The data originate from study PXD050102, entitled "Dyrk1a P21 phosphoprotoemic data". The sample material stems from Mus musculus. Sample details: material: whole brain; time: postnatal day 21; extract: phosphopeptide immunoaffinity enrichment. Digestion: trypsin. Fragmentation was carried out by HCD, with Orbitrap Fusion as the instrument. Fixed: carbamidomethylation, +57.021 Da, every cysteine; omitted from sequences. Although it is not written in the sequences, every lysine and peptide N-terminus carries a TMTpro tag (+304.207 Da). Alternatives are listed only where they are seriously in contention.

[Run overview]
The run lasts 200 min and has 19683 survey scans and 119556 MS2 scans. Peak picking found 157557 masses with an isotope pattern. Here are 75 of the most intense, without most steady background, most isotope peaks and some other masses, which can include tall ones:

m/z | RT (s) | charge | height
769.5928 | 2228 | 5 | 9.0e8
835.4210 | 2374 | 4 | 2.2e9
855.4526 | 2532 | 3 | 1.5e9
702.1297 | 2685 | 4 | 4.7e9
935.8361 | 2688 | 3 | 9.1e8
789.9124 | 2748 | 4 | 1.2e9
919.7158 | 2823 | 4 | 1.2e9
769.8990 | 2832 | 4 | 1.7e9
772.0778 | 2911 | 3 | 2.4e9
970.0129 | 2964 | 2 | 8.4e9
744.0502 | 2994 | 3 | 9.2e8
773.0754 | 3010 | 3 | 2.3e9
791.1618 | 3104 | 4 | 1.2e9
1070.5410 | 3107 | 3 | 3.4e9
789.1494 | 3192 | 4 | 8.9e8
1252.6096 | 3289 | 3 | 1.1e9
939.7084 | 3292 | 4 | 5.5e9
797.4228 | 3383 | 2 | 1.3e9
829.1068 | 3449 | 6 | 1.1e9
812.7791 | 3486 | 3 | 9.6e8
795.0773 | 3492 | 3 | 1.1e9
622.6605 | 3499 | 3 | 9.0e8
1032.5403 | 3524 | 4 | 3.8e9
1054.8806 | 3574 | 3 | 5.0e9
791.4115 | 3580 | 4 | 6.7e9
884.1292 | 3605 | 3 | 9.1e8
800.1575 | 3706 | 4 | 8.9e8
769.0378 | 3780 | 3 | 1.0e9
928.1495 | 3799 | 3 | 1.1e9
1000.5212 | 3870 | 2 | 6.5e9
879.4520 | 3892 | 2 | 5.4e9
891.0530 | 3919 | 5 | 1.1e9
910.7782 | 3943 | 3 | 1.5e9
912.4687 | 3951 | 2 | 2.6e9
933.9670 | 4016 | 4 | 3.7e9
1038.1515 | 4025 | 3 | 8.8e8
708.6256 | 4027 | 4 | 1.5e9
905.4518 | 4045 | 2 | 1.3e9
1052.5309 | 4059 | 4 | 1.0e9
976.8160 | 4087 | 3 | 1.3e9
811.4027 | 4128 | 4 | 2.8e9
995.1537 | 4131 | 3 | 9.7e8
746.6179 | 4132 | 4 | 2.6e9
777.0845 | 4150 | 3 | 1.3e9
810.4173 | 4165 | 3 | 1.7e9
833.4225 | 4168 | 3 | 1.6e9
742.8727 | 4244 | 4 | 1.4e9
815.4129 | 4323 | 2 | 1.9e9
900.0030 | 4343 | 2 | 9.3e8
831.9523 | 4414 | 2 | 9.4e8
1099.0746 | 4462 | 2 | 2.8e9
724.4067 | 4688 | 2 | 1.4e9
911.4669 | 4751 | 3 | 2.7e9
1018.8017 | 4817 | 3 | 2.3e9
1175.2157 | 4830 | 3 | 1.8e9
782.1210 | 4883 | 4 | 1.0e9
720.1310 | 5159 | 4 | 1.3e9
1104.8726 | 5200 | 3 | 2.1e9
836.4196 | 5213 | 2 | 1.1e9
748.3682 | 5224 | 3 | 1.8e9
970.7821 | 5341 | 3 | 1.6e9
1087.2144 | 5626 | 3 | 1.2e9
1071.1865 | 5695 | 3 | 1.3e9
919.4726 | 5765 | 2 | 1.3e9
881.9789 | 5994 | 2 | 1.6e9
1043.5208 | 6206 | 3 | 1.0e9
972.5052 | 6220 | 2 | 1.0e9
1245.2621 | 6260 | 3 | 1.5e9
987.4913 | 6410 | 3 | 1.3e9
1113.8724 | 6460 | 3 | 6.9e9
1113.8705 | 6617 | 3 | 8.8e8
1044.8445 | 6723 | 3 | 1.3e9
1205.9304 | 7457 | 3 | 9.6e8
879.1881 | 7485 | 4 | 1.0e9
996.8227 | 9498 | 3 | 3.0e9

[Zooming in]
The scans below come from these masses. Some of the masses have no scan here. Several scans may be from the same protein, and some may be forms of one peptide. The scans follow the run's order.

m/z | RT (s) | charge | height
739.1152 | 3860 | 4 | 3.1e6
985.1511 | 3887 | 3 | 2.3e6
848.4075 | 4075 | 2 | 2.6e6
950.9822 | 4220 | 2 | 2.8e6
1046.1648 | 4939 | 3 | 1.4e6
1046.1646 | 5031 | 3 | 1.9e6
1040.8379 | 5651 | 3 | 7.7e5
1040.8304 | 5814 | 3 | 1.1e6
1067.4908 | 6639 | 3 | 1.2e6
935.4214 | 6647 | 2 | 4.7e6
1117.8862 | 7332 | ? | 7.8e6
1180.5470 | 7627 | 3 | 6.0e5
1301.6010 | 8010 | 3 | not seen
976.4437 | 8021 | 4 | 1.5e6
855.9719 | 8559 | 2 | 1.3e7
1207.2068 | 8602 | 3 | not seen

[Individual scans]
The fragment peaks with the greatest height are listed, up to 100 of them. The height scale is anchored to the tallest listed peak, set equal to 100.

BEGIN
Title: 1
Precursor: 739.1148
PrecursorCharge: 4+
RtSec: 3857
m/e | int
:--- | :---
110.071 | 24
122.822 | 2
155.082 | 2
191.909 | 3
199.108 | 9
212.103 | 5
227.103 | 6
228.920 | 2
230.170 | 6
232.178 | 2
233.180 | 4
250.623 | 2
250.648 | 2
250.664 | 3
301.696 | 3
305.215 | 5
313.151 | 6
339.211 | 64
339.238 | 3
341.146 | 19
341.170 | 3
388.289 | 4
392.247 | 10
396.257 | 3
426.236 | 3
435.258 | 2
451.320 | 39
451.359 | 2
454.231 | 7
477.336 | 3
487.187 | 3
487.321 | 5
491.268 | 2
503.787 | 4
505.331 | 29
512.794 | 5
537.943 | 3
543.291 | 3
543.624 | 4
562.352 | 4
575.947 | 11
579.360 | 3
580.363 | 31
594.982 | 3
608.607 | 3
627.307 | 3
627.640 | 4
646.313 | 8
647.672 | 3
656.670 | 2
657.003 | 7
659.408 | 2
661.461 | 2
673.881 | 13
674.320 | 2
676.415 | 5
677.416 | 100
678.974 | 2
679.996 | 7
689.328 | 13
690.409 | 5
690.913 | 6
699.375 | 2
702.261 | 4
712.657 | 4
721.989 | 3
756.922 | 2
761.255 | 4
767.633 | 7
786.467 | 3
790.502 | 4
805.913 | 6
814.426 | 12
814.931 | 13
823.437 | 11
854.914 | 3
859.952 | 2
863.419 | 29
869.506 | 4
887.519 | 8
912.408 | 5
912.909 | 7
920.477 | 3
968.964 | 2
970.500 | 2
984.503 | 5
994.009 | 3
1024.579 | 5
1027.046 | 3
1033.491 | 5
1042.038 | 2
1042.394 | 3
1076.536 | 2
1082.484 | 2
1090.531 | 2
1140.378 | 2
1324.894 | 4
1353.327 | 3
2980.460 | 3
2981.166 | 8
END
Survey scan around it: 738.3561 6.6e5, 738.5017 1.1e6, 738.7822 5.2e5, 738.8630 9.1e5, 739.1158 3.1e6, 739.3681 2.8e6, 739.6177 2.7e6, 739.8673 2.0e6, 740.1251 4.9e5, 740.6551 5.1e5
Peak identities: 451.320 (y1), 580.363 (y2), 677.416 (y3), 339.211 (y3++), 790.502 (y4), 392.247 (b1), 505.331 (b2), 786.467 (b5), 887.519 (b6), 1024.579 (b7), 512.794 (b7++), 912.408 (b13++), 608.607 (b13+++), 678.974 (b16+++), 1082.484 (b17++), 721.989 (b17+++), 562.352 (y2-H2O), 659.408 (y3-H2O), 487.321 (b2-H2O), 869.506 (b6-H2O), 503.787 (b7-H2O++), 673.881 (b10-H3PO4++), 805.913 (b12-H3PO4++), 863.419 (b13-H3PO4++), 968.964 (b16-H3PO4++), 1033.491 (b17-H3PO4++), 477.336 (a2), 155.082 (PG internal), 199.108 (PE-CO internal), 212.103 (PGG internal), 227.103 (PE internal), 341.146 (PGGE internal), 454.231 (PGGEL internal), 110.071 (imm(H)), 305.215 (whole tag), 912.909 (b13++ isotope)
Putative IDs: {"SLPPSTHPRS[Phospho]PS[Phospho]DPGGELPEK": "very strong, 99%"}
From: Calmodulin-regulated spectrin-associated protein 1 (Camsap1, A2AHC3)

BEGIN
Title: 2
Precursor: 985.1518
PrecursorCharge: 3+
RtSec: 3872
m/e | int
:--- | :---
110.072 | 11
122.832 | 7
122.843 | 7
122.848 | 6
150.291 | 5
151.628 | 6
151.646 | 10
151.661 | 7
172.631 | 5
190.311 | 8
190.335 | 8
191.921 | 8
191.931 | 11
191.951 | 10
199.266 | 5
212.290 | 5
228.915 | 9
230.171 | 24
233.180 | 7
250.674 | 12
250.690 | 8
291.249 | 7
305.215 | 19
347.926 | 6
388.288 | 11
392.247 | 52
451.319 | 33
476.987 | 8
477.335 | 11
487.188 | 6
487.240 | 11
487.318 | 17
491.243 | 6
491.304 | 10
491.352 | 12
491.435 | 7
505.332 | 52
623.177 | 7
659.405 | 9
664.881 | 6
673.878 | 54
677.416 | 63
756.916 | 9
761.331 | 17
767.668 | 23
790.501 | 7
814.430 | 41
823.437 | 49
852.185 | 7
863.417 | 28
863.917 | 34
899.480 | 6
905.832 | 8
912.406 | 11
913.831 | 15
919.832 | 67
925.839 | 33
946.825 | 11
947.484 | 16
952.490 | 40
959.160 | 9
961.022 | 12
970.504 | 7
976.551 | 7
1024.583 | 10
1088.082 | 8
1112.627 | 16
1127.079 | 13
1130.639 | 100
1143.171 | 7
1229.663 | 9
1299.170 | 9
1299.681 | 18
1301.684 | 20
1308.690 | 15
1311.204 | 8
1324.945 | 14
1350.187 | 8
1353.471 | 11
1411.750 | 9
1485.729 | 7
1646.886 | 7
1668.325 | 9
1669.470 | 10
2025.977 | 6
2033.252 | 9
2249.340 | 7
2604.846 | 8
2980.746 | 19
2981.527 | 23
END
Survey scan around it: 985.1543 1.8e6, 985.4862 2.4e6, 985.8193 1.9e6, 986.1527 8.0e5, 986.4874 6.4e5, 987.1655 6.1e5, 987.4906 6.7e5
Same neutral mass as scan 1, in a different charge state and at about the same time. Recurring here: scan 1's b1, b2, b7, b13++, y1, y3 and y4.
Peak identities: 451.319 (y1), 677.416 (y3), 790.501 (y4), 1130.639 (y8), 392.247 (b1), 505.332 (b2), 1024.583 (b7), 912.406 (b13++), 659.405 (y3-H2O), 1112.627 (y8-H2O), 1411.750 (y11-H3PO4), 487.318 (b2-H2O), 673.878 (b10-H3PO4++), 863.417 (b13-H3PO4++), 477.335 (a2), 952.490 (precursor-H3PO4+++), 110.072 (imm(H)), 305.215 (whole tag), 863.917 (b13-H3PO4++ isotope)
Putative IDs: {"SLPPSTHPRS[Phospho]PS[Phospho]DPGGELPEK": "strong, 85%"}
From: Calmodulin-regulated spectrin-associated protein 1 (Camsap1, A2AHC3)

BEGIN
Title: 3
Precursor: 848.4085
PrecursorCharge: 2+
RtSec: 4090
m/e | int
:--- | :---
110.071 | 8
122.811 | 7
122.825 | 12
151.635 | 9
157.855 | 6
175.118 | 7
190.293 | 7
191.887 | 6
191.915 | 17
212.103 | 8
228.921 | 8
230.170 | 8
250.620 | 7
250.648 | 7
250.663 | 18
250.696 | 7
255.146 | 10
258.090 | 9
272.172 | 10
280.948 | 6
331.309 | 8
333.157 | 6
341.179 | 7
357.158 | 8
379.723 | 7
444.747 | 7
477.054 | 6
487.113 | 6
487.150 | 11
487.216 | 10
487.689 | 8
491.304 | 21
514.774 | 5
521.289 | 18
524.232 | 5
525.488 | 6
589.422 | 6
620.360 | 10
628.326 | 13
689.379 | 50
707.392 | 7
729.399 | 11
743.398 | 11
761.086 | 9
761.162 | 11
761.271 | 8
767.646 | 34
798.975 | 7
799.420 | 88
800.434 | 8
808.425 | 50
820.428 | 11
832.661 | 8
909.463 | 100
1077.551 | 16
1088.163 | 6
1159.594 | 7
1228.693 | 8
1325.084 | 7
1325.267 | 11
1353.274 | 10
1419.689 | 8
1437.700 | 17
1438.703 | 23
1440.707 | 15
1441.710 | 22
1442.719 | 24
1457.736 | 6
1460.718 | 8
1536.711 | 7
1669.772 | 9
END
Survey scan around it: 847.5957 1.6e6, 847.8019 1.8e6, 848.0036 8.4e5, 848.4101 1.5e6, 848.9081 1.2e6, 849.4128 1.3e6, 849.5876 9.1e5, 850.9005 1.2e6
Peak identities: 175.118 (y1), 272.172 (y2), 628.326 (y5), 909.463 (y8), 521.289 (b2), 620.360 (b3), 255.146 (y2-NH3), 1077.551 (y10-H3PO4), 689.379 (b4-H3PO4), 799.420 (precursor-H3PO4++), 357.158 (PQM internal)
Putative IDs: {"TDVS[Phospho]PPSPQMPR": "strong, 95%"}
From: Calmodulin-regulated spectrin-associated protein 1 (Camsap1, A2AHC3)

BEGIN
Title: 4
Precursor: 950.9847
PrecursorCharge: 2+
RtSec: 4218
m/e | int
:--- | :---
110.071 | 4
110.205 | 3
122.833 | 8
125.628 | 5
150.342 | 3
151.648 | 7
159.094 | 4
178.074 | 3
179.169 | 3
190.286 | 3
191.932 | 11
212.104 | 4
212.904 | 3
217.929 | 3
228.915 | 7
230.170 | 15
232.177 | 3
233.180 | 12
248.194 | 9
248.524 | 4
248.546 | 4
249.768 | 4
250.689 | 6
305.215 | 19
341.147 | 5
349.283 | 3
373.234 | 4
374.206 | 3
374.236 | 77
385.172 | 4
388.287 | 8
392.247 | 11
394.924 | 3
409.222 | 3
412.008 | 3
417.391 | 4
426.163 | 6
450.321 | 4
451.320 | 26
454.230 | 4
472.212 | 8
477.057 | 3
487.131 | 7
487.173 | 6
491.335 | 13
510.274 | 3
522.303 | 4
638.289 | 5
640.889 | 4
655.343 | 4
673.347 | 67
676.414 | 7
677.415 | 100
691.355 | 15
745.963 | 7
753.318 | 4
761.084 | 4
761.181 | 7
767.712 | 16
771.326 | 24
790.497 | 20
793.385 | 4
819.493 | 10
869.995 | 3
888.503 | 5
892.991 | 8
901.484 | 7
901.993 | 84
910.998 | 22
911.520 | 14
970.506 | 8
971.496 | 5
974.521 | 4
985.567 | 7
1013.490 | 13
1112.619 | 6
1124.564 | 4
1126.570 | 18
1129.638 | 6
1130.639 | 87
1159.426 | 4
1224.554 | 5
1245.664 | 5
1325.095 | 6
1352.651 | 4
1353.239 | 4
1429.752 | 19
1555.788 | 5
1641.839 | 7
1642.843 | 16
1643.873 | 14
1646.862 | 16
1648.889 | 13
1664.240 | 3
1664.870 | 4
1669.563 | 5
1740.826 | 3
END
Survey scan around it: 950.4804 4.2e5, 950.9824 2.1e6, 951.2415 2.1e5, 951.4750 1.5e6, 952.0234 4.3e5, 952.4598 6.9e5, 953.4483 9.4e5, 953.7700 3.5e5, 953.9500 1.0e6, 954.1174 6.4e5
Against scan 1, this peptide measures about 1052.48 Da lighter. Recurring here: that scan's y1, y3 and y4.
Peak identities: 451.320 (y1), 677.415 (y3), 790.497 (y4), 1130.639 (y8), 1245.664 (y9), 1429.752 (y11), 472.212 (b1), 771.326 (b4), 1224.554 (b9), 1112.619 (y8-H2O), 638.289 (b3-H2O), 673.347 (b4-H3PO4), 753.318 (b4-H2O), 1013.490 (b8-H3PO4), 1126.570 (b9-H3PO4), 901.993 (precursor-H3PO4++), 212.104 (PGG internal), 341.147 (PGGE internal), 454.230 (PGGEL internal), 305.215 (whole tag)
Putative IDs: {"S[Phospho]PSDPGGELPEK": "very strong, 99%"}
From: Calmodulin-regulated spectrin-associated protein 1 (Camsap1, A2AHC3)

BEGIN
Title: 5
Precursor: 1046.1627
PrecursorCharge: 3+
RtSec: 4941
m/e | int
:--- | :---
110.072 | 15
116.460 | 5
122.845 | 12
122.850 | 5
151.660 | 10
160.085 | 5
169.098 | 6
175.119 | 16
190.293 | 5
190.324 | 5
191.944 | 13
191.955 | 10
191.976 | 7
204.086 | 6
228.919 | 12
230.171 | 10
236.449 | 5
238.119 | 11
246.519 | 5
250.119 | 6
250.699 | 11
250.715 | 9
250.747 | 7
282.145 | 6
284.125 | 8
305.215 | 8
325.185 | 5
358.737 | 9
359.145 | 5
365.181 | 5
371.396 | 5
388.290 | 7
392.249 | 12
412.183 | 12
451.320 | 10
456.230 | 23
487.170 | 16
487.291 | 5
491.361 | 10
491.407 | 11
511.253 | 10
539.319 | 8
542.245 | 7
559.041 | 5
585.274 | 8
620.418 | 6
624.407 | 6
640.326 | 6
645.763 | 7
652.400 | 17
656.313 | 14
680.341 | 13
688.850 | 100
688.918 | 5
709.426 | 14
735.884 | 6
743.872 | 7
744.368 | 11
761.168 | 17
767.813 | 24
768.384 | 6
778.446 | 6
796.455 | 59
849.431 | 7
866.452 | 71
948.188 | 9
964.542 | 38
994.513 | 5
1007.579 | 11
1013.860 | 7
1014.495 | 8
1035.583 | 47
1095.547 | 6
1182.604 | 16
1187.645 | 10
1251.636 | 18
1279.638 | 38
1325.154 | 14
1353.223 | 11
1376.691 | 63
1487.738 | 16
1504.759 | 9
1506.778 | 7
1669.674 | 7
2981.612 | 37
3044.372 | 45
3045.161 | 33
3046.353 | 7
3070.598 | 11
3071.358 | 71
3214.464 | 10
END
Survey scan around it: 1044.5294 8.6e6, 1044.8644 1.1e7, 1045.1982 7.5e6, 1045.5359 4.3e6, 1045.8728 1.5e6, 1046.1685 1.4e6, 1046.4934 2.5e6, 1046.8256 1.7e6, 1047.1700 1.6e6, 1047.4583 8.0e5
Peak identities: 175.119 (y1), 456.230 (y4), 585.274 (y5), 656.313 (y6), 866.452 (y8), 994.513 (y9), 1095.547 (y10), 1279.638 (y12), 640.326 (y12++), 1376.691 (y13), 688.850 (y13++), 1504.759 (y14), 392.249 (b1), 539.319 (b2), 652.400 (b3), 709.426 (b4), 796.455 (b5), 964.542 (b7), 1035.583 (b8), 1182.604 (b9), 849.431 (y8-NH3), 680.341 (y13-NH3++), 1487.738 (y14-NH3), 743.872 (y14-H2O++), 744.368 (y14-NH3++), 778.446 (b5-H2O), 1251.636 (b10-H3PO4), 624.407 (a3), 169.098 (PA internal), 282.145 (PPS internal), 284.125 (PAD internal), 412.183 (PADQ internal), 511.253 (PPSTQ internal), 110.072 (imm(H)), 305.215 (whole tag)
Putative IDs: {"SFLGSPAAM[Oxidation]S[Phospho]PADQPPSTQPLAEGSHR": "very strong, 99%"}
From: Calmodulin-regulated spectrin-associated protein 1 (Camsap1, A2AHC3)

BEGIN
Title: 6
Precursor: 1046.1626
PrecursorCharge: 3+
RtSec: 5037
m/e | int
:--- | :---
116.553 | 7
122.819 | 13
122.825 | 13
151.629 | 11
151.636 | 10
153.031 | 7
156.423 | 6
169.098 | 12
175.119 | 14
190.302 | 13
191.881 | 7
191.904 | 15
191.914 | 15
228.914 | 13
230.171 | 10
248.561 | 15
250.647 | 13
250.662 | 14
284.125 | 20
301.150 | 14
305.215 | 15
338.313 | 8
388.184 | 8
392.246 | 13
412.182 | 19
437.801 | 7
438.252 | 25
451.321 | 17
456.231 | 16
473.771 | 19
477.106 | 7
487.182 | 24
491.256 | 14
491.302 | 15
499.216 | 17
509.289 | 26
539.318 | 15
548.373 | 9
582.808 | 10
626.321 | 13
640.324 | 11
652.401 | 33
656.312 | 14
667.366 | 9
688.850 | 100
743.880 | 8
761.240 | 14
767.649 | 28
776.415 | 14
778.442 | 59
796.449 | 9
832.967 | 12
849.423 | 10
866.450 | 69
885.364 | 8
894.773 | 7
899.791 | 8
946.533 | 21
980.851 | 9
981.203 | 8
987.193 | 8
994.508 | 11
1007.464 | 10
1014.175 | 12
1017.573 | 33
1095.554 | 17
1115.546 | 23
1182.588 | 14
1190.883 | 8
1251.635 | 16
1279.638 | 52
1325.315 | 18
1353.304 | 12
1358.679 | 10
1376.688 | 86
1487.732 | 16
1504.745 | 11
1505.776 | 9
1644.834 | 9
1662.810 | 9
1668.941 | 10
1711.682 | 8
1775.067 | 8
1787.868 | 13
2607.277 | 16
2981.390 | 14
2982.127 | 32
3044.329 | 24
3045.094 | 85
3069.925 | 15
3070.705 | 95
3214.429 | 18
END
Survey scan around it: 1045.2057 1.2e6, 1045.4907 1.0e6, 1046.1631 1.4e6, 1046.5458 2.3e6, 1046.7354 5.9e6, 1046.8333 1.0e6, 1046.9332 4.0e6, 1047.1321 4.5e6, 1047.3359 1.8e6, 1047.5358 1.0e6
The same precursor as scan 5, but 2 min later. A modification may sit on another residue here, which would move the fragments between the two sites. The peaks in common include that scan's y8, y9, y10, y12, y12++, y13, y13++ and y14.
Peak identities: 175.119 (y1), 456.231 (y4), 656.312 (y6), 866.450 (y8), 994.508 (y9), 1095.554 (y10), 1182.588 (y11), 1279.638 (y12), 640.324 (y12++), 1376.688 (y13), 688.850 (y13++), 1504.745 (y14), 1787.868 (y17), 392.246 (b1), 539.318 (b2), 652.401 (b3), 1115.546 (b8), 849.423 (y8-NH3), 1358.679 (y13-H2O), 1487.732 (y14-NH3), 743.880 (y14-H2O++), 778.442 (b5-H3PO4), 946.533 (b7-H3PO4), 1017.573 (b8-H3PO4), 1251.635 (b10-H3PO4), 1662.810 (b14-H3PO4), 169.098 (PA internal), 284.125 (PAD internal), 412.182 (PADQ internal), 305.215 (whole tag)
Putative IDs: {"SFLGS[Phospho]PAAM[Oxidation]SPADQPPSTQPLAEGSHR": "very strong, 99%"}
From: Calmodulin-regulated spectrin-associated protein 1 (Camsap1, A2AHC3)

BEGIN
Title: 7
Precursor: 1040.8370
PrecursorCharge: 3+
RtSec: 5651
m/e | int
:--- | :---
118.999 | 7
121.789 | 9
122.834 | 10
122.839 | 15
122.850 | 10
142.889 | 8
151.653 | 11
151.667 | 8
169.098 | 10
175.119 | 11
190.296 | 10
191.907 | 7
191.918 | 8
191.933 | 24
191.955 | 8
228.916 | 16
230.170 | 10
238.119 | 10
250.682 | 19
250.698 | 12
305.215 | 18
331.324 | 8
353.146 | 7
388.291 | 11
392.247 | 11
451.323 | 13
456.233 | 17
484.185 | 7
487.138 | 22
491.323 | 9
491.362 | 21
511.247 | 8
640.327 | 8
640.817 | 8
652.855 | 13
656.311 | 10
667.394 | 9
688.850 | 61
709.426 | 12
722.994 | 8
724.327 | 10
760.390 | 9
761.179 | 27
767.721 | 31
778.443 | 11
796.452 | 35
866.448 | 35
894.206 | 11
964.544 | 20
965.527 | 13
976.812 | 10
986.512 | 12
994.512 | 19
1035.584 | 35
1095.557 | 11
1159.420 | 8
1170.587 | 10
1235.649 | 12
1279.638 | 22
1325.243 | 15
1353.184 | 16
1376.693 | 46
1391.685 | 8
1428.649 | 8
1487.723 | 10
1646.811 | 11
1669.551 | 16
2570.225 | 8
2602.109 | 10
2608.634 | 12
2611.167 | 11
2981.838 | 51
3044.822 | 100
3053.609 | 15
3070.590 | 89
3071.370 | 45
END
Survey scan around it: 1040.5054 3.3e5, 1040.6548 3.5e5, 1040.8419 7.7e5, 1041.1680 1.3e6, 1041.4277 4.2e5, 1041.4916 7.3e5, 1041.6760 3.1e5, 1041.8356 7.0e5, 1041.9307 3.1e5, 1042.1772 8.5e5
Against scan 6, this peptide measures about 15.98 Da lighter. Recurring here: that scan's y6, y8, y9, y10, y12, y12++, y13 and y13++.
Peak identities: 175.119 (y1), 456.233 (y4), 656.311 (y6), 866.448 (y8), 994.512 (y9), 1095.557 (y10), 1279.638 (y12), 640.327 (y12++), 1376.693 (y13), 688.850 (y13++), 392.247 (b1), 709.426 (b4), 796.452 (b5), 964.544 (b7), 1035.584 (b8), 1487.723 (y14-NH3), 778.443 (b5-H2O), 1235.649 (b10-H3PO4), 1646.811 (b14-H3PO4), 305.215 (whole tag)
Putative IDs: {"SFLGSPAAMS[Phospho]PADQPPSTQPLAEGSHR": "very strong, 99%"}
From: Calmodulin-regulated spectrin-associated protein 1 (Camsap1, A2AHC3)

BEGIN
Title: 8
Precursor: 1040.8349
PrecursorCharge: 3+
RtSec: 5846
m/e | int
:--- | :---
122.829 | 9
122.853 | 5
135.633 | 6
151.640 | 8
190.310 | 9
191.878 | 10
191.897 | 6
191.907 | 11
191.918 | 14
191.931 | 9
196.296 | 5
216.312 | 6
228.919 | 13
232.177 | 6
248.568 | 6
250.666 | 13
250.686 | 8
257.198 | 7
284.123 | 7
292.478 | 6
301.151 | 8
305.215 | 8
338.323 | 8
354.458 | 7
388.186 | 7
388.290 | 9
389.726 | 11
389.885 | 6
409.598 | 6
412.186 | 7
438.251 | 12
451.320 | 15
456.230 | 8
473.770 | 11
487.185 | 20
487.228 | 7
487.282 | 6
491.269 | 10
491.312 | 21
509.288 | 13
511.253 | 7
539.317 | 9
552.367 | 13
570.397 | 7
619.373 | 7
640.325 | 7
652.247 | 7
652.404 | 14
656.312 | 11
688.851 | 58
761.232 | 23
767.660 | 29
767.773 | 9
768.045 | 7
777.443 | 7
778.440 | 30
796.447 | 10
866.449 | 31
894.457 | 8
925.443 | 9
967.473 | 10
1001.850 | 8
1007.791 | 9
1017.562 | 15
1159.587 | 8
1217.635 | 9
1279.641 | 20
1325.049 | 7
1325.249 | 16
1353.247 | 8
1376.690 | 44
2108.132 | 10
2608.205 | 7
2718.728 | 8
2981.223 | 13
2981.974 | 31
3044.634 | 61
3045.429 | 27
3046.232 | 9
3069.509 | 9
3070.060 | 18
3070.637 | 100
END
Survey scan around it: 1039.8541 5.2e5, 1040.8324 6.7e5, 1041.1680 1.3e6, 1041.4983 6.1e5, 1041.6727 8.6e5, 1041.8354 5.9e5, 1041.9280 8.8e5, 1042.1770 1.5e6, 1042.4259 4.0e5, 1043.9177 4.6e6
Same precursor as scan 7, but 3 min later. A modification may sit on another residue here, which would move the fragments between the two sites. Shared peaks include scan 7's y4, y6, y8, y12, y12++, y13 and y13++.
Peak identities: 456.230 (y4), 656.312 (y6), 866.449 (y8), 1279.641 (y12), 640.325 (y12++), 1376.690 (y13), 688.851 (y13++), 539.317 (b2), 652.404 (b3), 778.440 (b5-H3PO4), 1017.562 (b8-H3PO4), 284.123 (PAD internal), 412.186 (PADQ internal), 511.253 (PPSTQ internal), 305.215 (whole tag)
Putative IDs: {"SFLGS[Phospho]PAAMSPADQPPSTQPLAEGSHR": "strong, 90%"}
From: Calmodulin-regulated spectrin-associated protein 1 (Camsap1, A2AHC3)

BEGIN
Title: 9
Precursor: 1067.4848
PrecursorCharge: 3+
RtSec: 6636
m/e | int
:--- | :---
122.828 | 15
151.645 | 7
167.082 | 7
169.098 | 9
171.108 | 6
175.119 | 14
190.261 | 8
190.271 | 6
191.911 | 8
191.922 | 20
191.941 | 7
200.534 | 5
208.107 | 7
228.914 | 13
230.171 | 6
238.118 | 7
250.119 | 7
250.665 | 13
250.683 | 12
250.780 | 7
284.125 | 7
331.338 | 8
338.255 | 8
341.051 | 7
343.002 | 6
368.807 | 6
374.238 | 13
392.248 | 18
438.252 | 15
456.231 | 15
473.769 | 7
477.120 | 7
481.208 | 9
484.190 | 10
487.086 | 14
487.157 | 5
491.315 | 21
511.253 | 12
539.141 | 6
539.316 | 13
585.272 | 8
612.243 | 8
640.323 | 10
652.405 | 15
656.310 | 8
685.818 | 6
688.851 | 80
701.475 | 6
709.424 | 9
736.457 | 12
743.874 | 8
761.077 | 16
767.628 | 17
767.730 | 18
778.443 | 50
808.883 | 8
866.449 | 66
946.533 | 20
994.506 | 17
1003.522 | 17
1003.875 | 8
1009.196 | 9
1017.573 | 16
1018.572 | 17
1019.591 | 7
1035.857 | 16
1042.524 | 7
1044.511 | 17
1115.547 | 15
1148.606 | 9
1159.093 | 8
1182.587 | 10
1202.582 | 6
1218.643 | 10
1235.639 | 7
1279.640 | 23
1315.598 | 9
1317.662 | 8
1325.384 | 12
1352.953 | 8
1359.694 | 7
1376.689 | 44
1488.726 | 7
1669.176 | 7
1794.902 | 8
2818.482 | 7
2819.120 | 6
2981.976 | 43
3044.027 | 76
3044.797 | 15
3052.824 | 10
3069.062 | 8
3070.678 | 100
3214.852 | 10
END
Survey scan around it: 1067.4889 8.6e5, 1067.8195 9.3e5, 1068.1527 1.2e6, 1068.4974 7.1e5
Compared with scan 7, this peptide measures about 79.94 Da heavier. The peaks in common include that scan's y4, y6, y8, y9, y12, y12++, y13 and y13++. Shifted by that mass: scan 7's b7 to 1044.511, b8 to 1115.547.
Peak identities: 175.119 (y1), 456.231 (y4), 585.272 (y5), 656.310 (y6), 866.449 (y8), 994.506 (y9), 1182.587 (y11), 1279.640 (y12), 640.323 (y12++), 1376.689 (y13), 688.851 (y13++), 392.248 (b1), 539.316 (b2), 652.405 (b3), 709.424 (b4), 1044.511 (b7), 1115.547 (b8), 743.874 (y14-H2O++), 778.443 (b5-H3PO4), 946.533 (b7-H3PO4), 1017.573 (b8-H3PO4), 1148.606 (b9-H3PO4), 1315.598 (b10-H3PO4), 284.125 (PAD internal), 511.253 (PPSTQ internal), 1018.572 (b8-H3PO4 isotope)
Putative IDs: {"SFLGS[Phospho]PAAMS[Phospho]PADQPPSTQPLAEGSHR": "very strong, 99%"}
From: Calmodulin-regulated spectrin-associated protein 1 (Camsap1, A2AHC3)

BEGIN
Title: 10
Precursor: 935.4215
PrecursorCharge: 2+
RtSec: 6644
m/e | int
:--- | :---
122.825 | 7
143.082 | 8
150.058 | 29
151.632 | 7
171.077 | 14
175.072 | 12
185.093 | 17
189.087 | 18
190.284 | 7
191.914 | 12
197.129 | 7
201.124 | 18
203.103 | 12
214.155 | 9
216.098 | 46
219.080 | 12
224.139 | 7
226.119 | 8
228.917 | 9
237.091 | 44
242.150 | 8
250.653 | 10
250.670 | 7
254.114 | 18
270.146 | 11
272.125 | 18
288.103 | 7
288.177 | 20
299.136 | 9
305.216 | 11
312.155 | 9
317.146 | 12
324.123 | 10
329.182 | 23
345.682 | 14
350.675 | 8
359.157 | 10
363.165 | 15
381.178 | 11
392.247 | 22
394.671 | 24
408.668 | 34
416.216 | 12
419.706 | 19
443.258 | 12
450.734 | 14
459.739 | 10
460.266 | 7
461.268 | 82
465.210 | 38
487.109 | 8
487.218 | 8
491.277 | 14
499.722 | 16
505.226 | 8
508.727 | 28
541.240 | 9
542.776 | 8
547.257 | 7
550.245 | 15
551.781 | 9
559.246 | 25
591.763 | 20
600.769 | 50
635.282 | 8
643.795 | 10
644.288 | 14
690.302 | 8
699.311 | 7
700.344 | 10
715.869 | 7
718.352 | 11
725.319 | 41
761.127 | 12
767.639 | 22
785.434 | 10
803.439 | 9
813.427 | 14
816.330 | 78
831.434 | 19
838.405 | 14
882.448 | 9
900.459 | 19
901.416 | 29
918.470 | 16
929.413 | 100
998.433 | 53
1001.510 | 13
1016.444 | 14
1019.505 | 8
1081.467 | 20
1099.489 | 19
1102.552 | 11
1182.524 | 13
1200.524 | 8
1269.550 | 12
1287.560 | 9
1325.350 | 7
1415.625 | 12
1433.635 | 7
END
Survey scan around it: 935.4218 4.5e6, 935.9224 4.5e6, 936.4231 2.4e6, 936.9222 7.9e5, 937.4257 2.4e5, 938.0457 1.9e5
Peak identities: 150.058 (y1), 237.091 (y2), 324.123 (y3), 392.247 (b1), 559.246 (b2), 816.330 (b4), 929.413 (b5), 1016.444 (b6), 1433.635 (b10), 219.080 (y2-H2O), 547.257 (y5-H2O), 461.268 (b2-H3PO4), 541.240 (b2-H2O), 718.352 (b4-H3PO4), 831.434 (b5-H3PO4), 918.470 (b6-H3PO4), 998.433 (b6-H2O), 1099.489 (b7-H2O), 1200.524 (b8-H2O), 1287.560 (b9-H2O), 1415.625 (b10-H2O), 901.416 (a5), 299.136 (TSQ-H2O internal), 317.146 (TSQ internal), 329.182 (SQL internal), 416.216 (SQLS internal), 305.216 (whole tag)
Putative IDs: {"SS[Phospho]PCLSTTSQLSSM": "very strong, 99%"}
From: Calmodulin-regulated spectrin-associated protein 1 (Camsap1, A2AHC3)

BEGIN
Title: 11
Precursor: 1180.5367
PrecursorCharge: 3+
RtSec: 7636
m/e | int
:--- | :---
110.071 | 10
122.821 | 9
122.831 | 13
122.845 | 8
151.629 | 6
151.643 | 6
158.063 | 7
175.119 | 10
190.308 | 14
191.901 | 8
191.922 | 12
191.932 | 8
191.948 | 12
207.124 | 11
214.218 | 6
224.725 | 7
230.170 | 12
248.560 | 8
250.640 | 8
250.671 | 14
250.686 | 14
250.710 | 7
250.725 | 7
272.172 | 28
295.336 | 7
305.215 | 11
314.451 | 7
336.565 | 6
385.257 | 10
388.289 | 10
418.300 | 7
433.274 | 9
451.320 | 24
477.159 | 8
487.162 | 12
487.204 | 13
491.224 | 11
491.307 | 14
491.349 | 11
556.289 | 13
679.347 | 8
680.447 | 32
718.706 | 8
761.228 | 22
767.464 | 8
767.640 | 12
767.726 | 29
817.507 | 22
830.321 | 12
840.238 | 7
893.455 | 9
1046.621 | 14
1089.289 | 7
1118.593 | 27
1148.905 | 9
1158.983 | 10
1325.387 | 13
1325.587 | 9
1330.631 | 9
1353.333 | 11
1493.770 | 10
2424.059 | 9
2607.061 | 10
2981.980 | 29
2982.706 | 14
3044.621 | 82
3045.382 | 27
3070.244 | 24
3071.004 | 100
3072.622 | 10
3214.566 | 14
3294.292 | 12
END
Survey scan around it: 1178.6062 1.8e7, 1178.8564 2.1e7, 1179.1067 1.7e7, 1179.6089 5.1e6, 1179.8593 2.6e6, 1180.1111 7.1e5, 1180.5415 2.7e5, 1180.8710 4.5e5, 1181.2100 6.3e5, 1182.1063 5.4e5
Peak identities: 175.119 (y1), 272.172 (y2), 385.257 (y3), 680.447 (y6), 817.507 (y7), 1118.593 (y10), 1493.770 (y13), 433.274 (b1), 830.321 (b4), 110.071 (imm(H)), 305.215 (whole tag)
Putative IDs: {"QDS[Phospho]DSDVVDVEDTEQDFIGEDHPVVIPR": "moderate, 70%", "QDSDS[Phospho]DVVDVEDTEQDFIGEDHPVVIPR": "very weak, 20%"}
The doubt is over which residue is modified.
From: Calmodulin-regulated spectrin-associated protein 1 (Camsap1, A2AHC3)

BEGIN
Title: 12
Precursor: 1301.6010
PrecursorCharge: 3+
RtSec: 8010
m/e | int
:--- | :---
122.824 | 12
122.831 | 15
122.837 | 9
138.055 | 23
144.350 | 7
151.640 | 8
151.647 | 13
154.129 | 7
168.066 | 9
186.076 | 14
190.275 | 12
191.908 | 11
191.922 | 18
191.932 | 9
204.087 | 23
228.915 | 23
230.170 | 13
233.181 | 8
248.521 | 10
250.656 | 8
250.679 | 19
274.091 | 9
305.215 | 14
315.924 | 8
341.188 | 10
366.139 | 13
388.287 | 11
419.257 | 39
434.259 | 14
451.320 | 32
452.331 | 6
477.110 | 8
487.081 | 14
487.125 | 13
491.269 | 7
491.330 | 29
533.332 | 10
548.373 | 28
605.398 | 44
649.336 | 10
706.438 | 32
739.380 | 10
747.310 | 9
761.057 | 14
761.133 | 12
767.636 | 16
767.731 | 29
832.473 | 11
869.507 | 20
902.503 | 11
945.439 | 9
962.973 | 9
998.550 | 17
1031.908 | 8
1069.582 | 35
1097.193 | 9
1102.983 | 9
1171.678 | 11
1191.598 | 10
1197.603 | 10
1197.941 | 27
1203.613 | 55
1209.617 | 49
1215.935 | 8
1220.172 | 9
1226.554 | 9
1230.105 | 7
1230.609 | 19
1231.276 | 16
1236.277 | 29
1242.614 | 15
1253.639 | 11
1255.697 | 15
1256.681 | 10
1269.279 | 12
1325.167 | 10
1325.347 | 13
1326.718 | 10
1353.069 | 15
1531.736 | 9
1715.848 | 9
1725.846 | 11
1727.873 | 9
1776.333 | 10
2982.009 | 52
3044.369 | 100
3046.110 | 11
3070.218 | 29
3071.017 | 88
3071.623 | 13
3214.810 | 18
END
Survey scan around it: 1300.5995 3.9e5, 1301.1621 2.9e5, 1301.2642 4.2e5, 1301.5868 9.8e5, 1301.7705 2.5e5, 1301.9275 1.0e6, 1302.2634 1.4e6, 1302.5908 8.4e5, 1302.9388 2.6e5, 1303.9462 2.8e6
Peak identities: 451.320 (y1), 548.373 (y2), 605.398 (y3), 706.438 (y4), 869.507 (y5), 998.550 (y6), 1069.582 (y7), 1255.697 (y9), 1326.718 (y10), 419.257 (b1), 747.310 (b9++), 491.269 (y6-NH3++), 305.215 (whole tag)
Putative IDs: {"NPS[Phospho]RS[Phospho]TDRDWETAS[Phospho]AASSLASVAEYTGPK": "very weak, 10%", "NPS[Phospho]RST[Phospho]DRDWETAS[Phospho]AASSLASVAEYTGPK": "very weak, 10%", "NPS[Phospho]RS[Phospho]TDRDWETASAAS[Phospho]SLASVAEYTGPK": "very weak, 10%", "NPSRS[Phospho]T[Phospho]DRDWETAS[Phospho]AASSLASVAEYTGPK": "very weak, 10%"}
The doubt is over which residue is modified.
From: Calmodulin-regulated spectrin-associated protein 1 (Camsap1, A2AHC3), if the peptide is right

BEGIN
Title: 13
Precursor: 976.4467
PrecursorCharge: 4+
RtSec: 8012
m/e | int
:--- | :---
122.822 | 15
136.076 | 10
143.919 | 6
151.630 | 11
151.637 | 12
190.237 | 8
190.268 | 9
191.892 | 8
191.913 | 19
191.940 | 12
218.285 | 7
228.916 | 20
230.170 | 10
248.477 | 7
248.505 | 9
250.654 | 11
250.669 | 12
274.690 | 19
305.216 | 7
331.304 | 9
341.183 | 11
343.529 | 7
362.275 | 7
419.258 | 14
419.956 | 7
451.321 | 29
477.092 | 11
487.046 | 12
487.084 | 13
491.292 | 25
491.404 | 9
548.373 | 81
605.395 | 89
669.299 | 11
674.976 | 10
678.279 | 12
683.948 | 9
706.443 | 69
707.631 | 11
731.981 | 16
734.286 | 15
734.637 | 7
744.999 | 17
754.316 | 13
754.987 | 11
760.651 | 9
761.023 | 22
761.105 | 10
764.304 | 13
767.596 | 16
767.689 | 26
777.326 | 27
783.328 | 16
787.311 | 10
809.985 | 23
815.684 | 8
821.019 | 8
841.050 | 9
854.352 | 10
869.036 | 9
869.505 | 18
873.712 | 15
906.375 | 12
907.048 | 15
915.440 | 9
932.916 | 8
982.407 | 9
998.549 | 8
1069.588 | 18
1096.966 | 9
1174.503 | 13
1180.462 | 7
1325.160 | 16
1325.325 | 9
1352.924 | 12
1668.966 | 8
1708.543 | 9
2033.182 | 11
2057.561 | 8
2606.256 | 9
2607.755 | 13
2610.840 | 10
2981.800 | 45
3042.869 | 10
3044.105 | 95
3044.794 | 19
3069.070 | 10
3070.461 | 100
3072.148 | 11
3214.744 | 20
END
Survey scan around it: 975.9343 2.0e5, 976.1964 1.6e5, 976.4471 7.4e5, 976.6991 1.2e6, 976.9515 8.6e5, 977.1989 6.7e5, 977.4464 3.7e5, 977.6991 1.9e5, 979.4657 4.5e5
Peak identities: no ion series assigned
Putative IDs: none found

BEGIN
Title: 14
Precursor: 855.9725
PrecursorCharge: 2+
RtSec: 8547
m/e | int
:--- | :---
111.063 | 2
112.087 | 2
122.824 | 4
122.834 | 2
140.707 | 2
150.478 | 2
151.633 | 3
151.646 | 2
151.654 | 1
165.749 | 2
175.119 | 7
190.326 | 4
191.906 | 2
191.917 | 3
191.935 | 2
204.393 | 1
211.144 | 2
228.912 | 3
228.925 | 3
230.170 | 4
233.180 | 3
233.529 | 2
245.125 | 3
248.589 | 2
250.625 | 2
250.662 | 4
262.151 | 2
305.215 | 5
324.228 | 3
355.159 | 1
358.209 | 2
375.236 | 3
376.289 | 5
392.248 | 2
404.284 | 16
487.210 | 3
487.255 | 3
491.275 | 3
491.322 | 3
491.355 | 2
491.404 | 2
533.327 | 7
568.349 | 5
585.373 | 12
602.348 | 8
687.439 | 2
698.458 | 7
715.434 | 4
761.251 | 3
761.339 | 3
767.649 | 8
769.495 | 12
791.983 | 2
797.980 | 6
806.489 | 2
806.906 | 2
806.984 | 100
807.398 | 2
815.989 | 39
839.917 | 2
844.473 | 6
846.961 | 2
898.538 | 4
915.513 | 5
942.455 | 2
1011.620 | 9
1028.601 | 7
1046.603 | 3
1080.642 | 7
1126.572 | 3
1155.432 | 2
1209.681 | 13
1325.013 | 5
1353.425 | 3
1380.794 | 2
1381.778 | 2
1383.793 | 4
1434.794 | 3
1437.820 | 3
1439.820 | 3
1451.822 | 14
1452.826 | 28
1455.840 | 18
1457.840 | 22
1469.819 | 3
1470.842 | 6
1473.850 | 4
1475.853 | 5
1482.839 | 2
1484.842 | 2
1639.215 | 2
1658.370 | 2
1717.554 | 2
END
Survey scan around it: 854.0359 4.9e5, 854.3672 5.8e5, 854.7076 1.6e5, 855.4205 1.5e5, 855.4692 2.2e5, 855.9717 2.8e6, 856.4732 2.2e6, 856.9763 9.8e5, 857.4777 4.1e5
Peak identities: 175.119 (y1), 262.151 (y2), 375.236 (y3), 585.373 (y5), 698.458 (y6), 769.495 (y7), 898.538 (y8), 1011.620 (y9), 404.284 (b1), 533.327 (b2), 942.455 (b5), 1126.572 (b7), 245.125 (y2-NH3), 358.209 (y3-NH3), 568.349 (y5-NH3), 1080.642 (y10-H3PO4), 1209.681 (y11-H3PO4), 602.348 (b3-H3PO4), 715.434 (b4-H3PO4), 844.473 (b5-H3PO4), 915.513 (b6-H3PO4), 1028.601 (b7-H3PO4), 376.289 (a1), 806.984 (precursor-H3PO4++), 846.961 (precursor-H2O++), 211.144 (LP internal), 324.228 (LPI internal), 112.087 (imm(R-NH3)), 305.215 (whole tag)
Putative IDs: {"VES[Phospho]LEALPILSR": "very strong, 99%"}
From: Calmodulin-regulated spectrin-associated protein 1 (Camsap1, A2AHC3)

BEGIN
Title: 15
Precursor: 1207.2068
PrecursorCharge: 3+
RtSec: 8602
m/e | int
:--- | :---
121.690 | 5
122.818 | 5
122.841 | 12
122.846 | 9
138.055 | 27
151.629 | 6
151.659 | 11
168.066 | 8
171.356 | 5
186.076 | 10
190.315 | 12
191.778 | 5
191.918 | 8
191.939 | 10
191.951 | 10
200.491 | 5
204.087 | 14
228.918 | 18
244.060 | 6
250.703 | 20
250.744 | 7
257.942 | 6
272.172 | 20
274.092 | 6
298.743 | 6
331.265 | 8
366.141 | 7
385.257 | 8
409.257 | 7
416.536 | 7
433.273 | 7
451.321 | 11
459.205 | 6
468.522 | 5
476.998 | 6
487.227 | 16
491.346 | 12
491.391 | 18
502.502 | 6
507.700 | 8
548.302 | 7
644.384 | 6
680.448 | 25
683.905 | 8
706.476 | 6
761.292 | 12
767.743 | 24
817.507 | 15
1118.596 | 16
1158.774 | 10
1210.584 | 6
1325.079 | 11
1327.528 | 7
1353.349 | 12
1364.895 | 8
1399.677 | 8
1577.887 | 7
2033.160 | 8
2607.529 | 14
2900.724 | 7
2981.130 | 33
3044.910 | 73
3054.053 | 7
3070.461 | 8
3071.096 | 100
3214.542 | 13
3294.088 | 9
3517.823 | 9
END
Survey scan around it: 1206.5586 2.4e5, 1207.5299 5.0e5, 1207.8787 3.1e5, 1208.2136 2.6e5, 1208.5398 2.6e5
Peak identities: 272.172 (y2), 385.257 (y3), 680.448 (y6), 817.507 (y7), 409.257 (y7++), 1118.596 (y10), 433.273 (b1), 548.302 (b2)
Putative IDs: {"QDS[Phospho]DS[Phospho]DVVDVEDTEQDFIGEDHPVVIPR": "strong, 90%"}
From: Calmodulin-regulated spectrin-associated protein 1 (Camsap1, A2AHC3)

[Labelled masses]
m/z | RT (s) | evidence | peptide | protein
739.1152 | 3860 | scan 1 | SLPPSTHPRS[Phospho]PS[Phospho]DPGGELPEK | Camsap1
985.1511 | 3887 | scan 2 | SLPPSTHPRS[Phospho]PS[Phospho]DPGGELPEK | Camsap1
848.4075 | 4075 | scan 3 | TDVS[Phospho]PPSPQMPR | Camsap1
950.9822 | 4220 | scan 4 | S[Phospho]PSDPGGELPEK | Camsap1
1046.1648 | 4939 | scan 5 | SFLGSPAAM[Oxidation]S[Phospho]PADQPPSTQPLAEGSHR | Camsap1
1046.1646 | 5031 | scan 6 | SFLGS[Phospho]PAAM[Oxidation]SPADQPPSTQPLAEGSHR | Camsap1
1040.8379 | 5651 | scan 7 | SFLGSPAAMS[Phospho]PADQPPSTQPLAEGSHR | Camsap1
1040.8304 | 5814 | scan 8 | SFLGS[Phospho]PAAMSPADQPPSTQPLAEGSHR | Camsap1
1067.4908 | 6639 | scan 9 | SFLGS[Phospho]PAAMS[Phospho]PADQPPSTQPLAEGSHR | Camsap1
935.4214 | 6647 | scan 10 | SS[Phospho]PCLSTTSQLSSM | Camsap1
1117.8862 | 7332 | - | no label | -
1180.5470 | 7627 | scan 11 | QDS[Phospho]DSDVVDVEDTEQDFIGEDHPVVIPR (site uncertain) | Camsap1
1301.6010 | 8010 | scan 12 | NPS[Phospho]RS[Phospho]TDRDWETAS[Phospho]AASSLASVAEYTGPK (only a guess) | Camsap1, if the peptide is right
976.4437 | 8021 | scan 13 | no label | -
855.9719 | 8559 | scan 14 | VES[Phospho]LEALPILSR | Camsap1
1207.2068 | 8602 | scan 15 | QDS[Phospho]DS[Phospho]DVVDVEDTEQDFIGEDHPVVIPR | Camsap1

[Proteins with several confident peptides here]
- Scans 1, 2, 3, 4, 5, 6, 7, 8, 9, 10, 11, 14 and 15: 7 peptides of Calmodulin-regulated spectrin-associated protein 1 (Camsap1, A2AHC3). These scans cover residues 370-396, 547-558, 732-759, 788-801, 1124-1144 and 1405-1416 of its 1581 residues. Scan 12 may belong here too.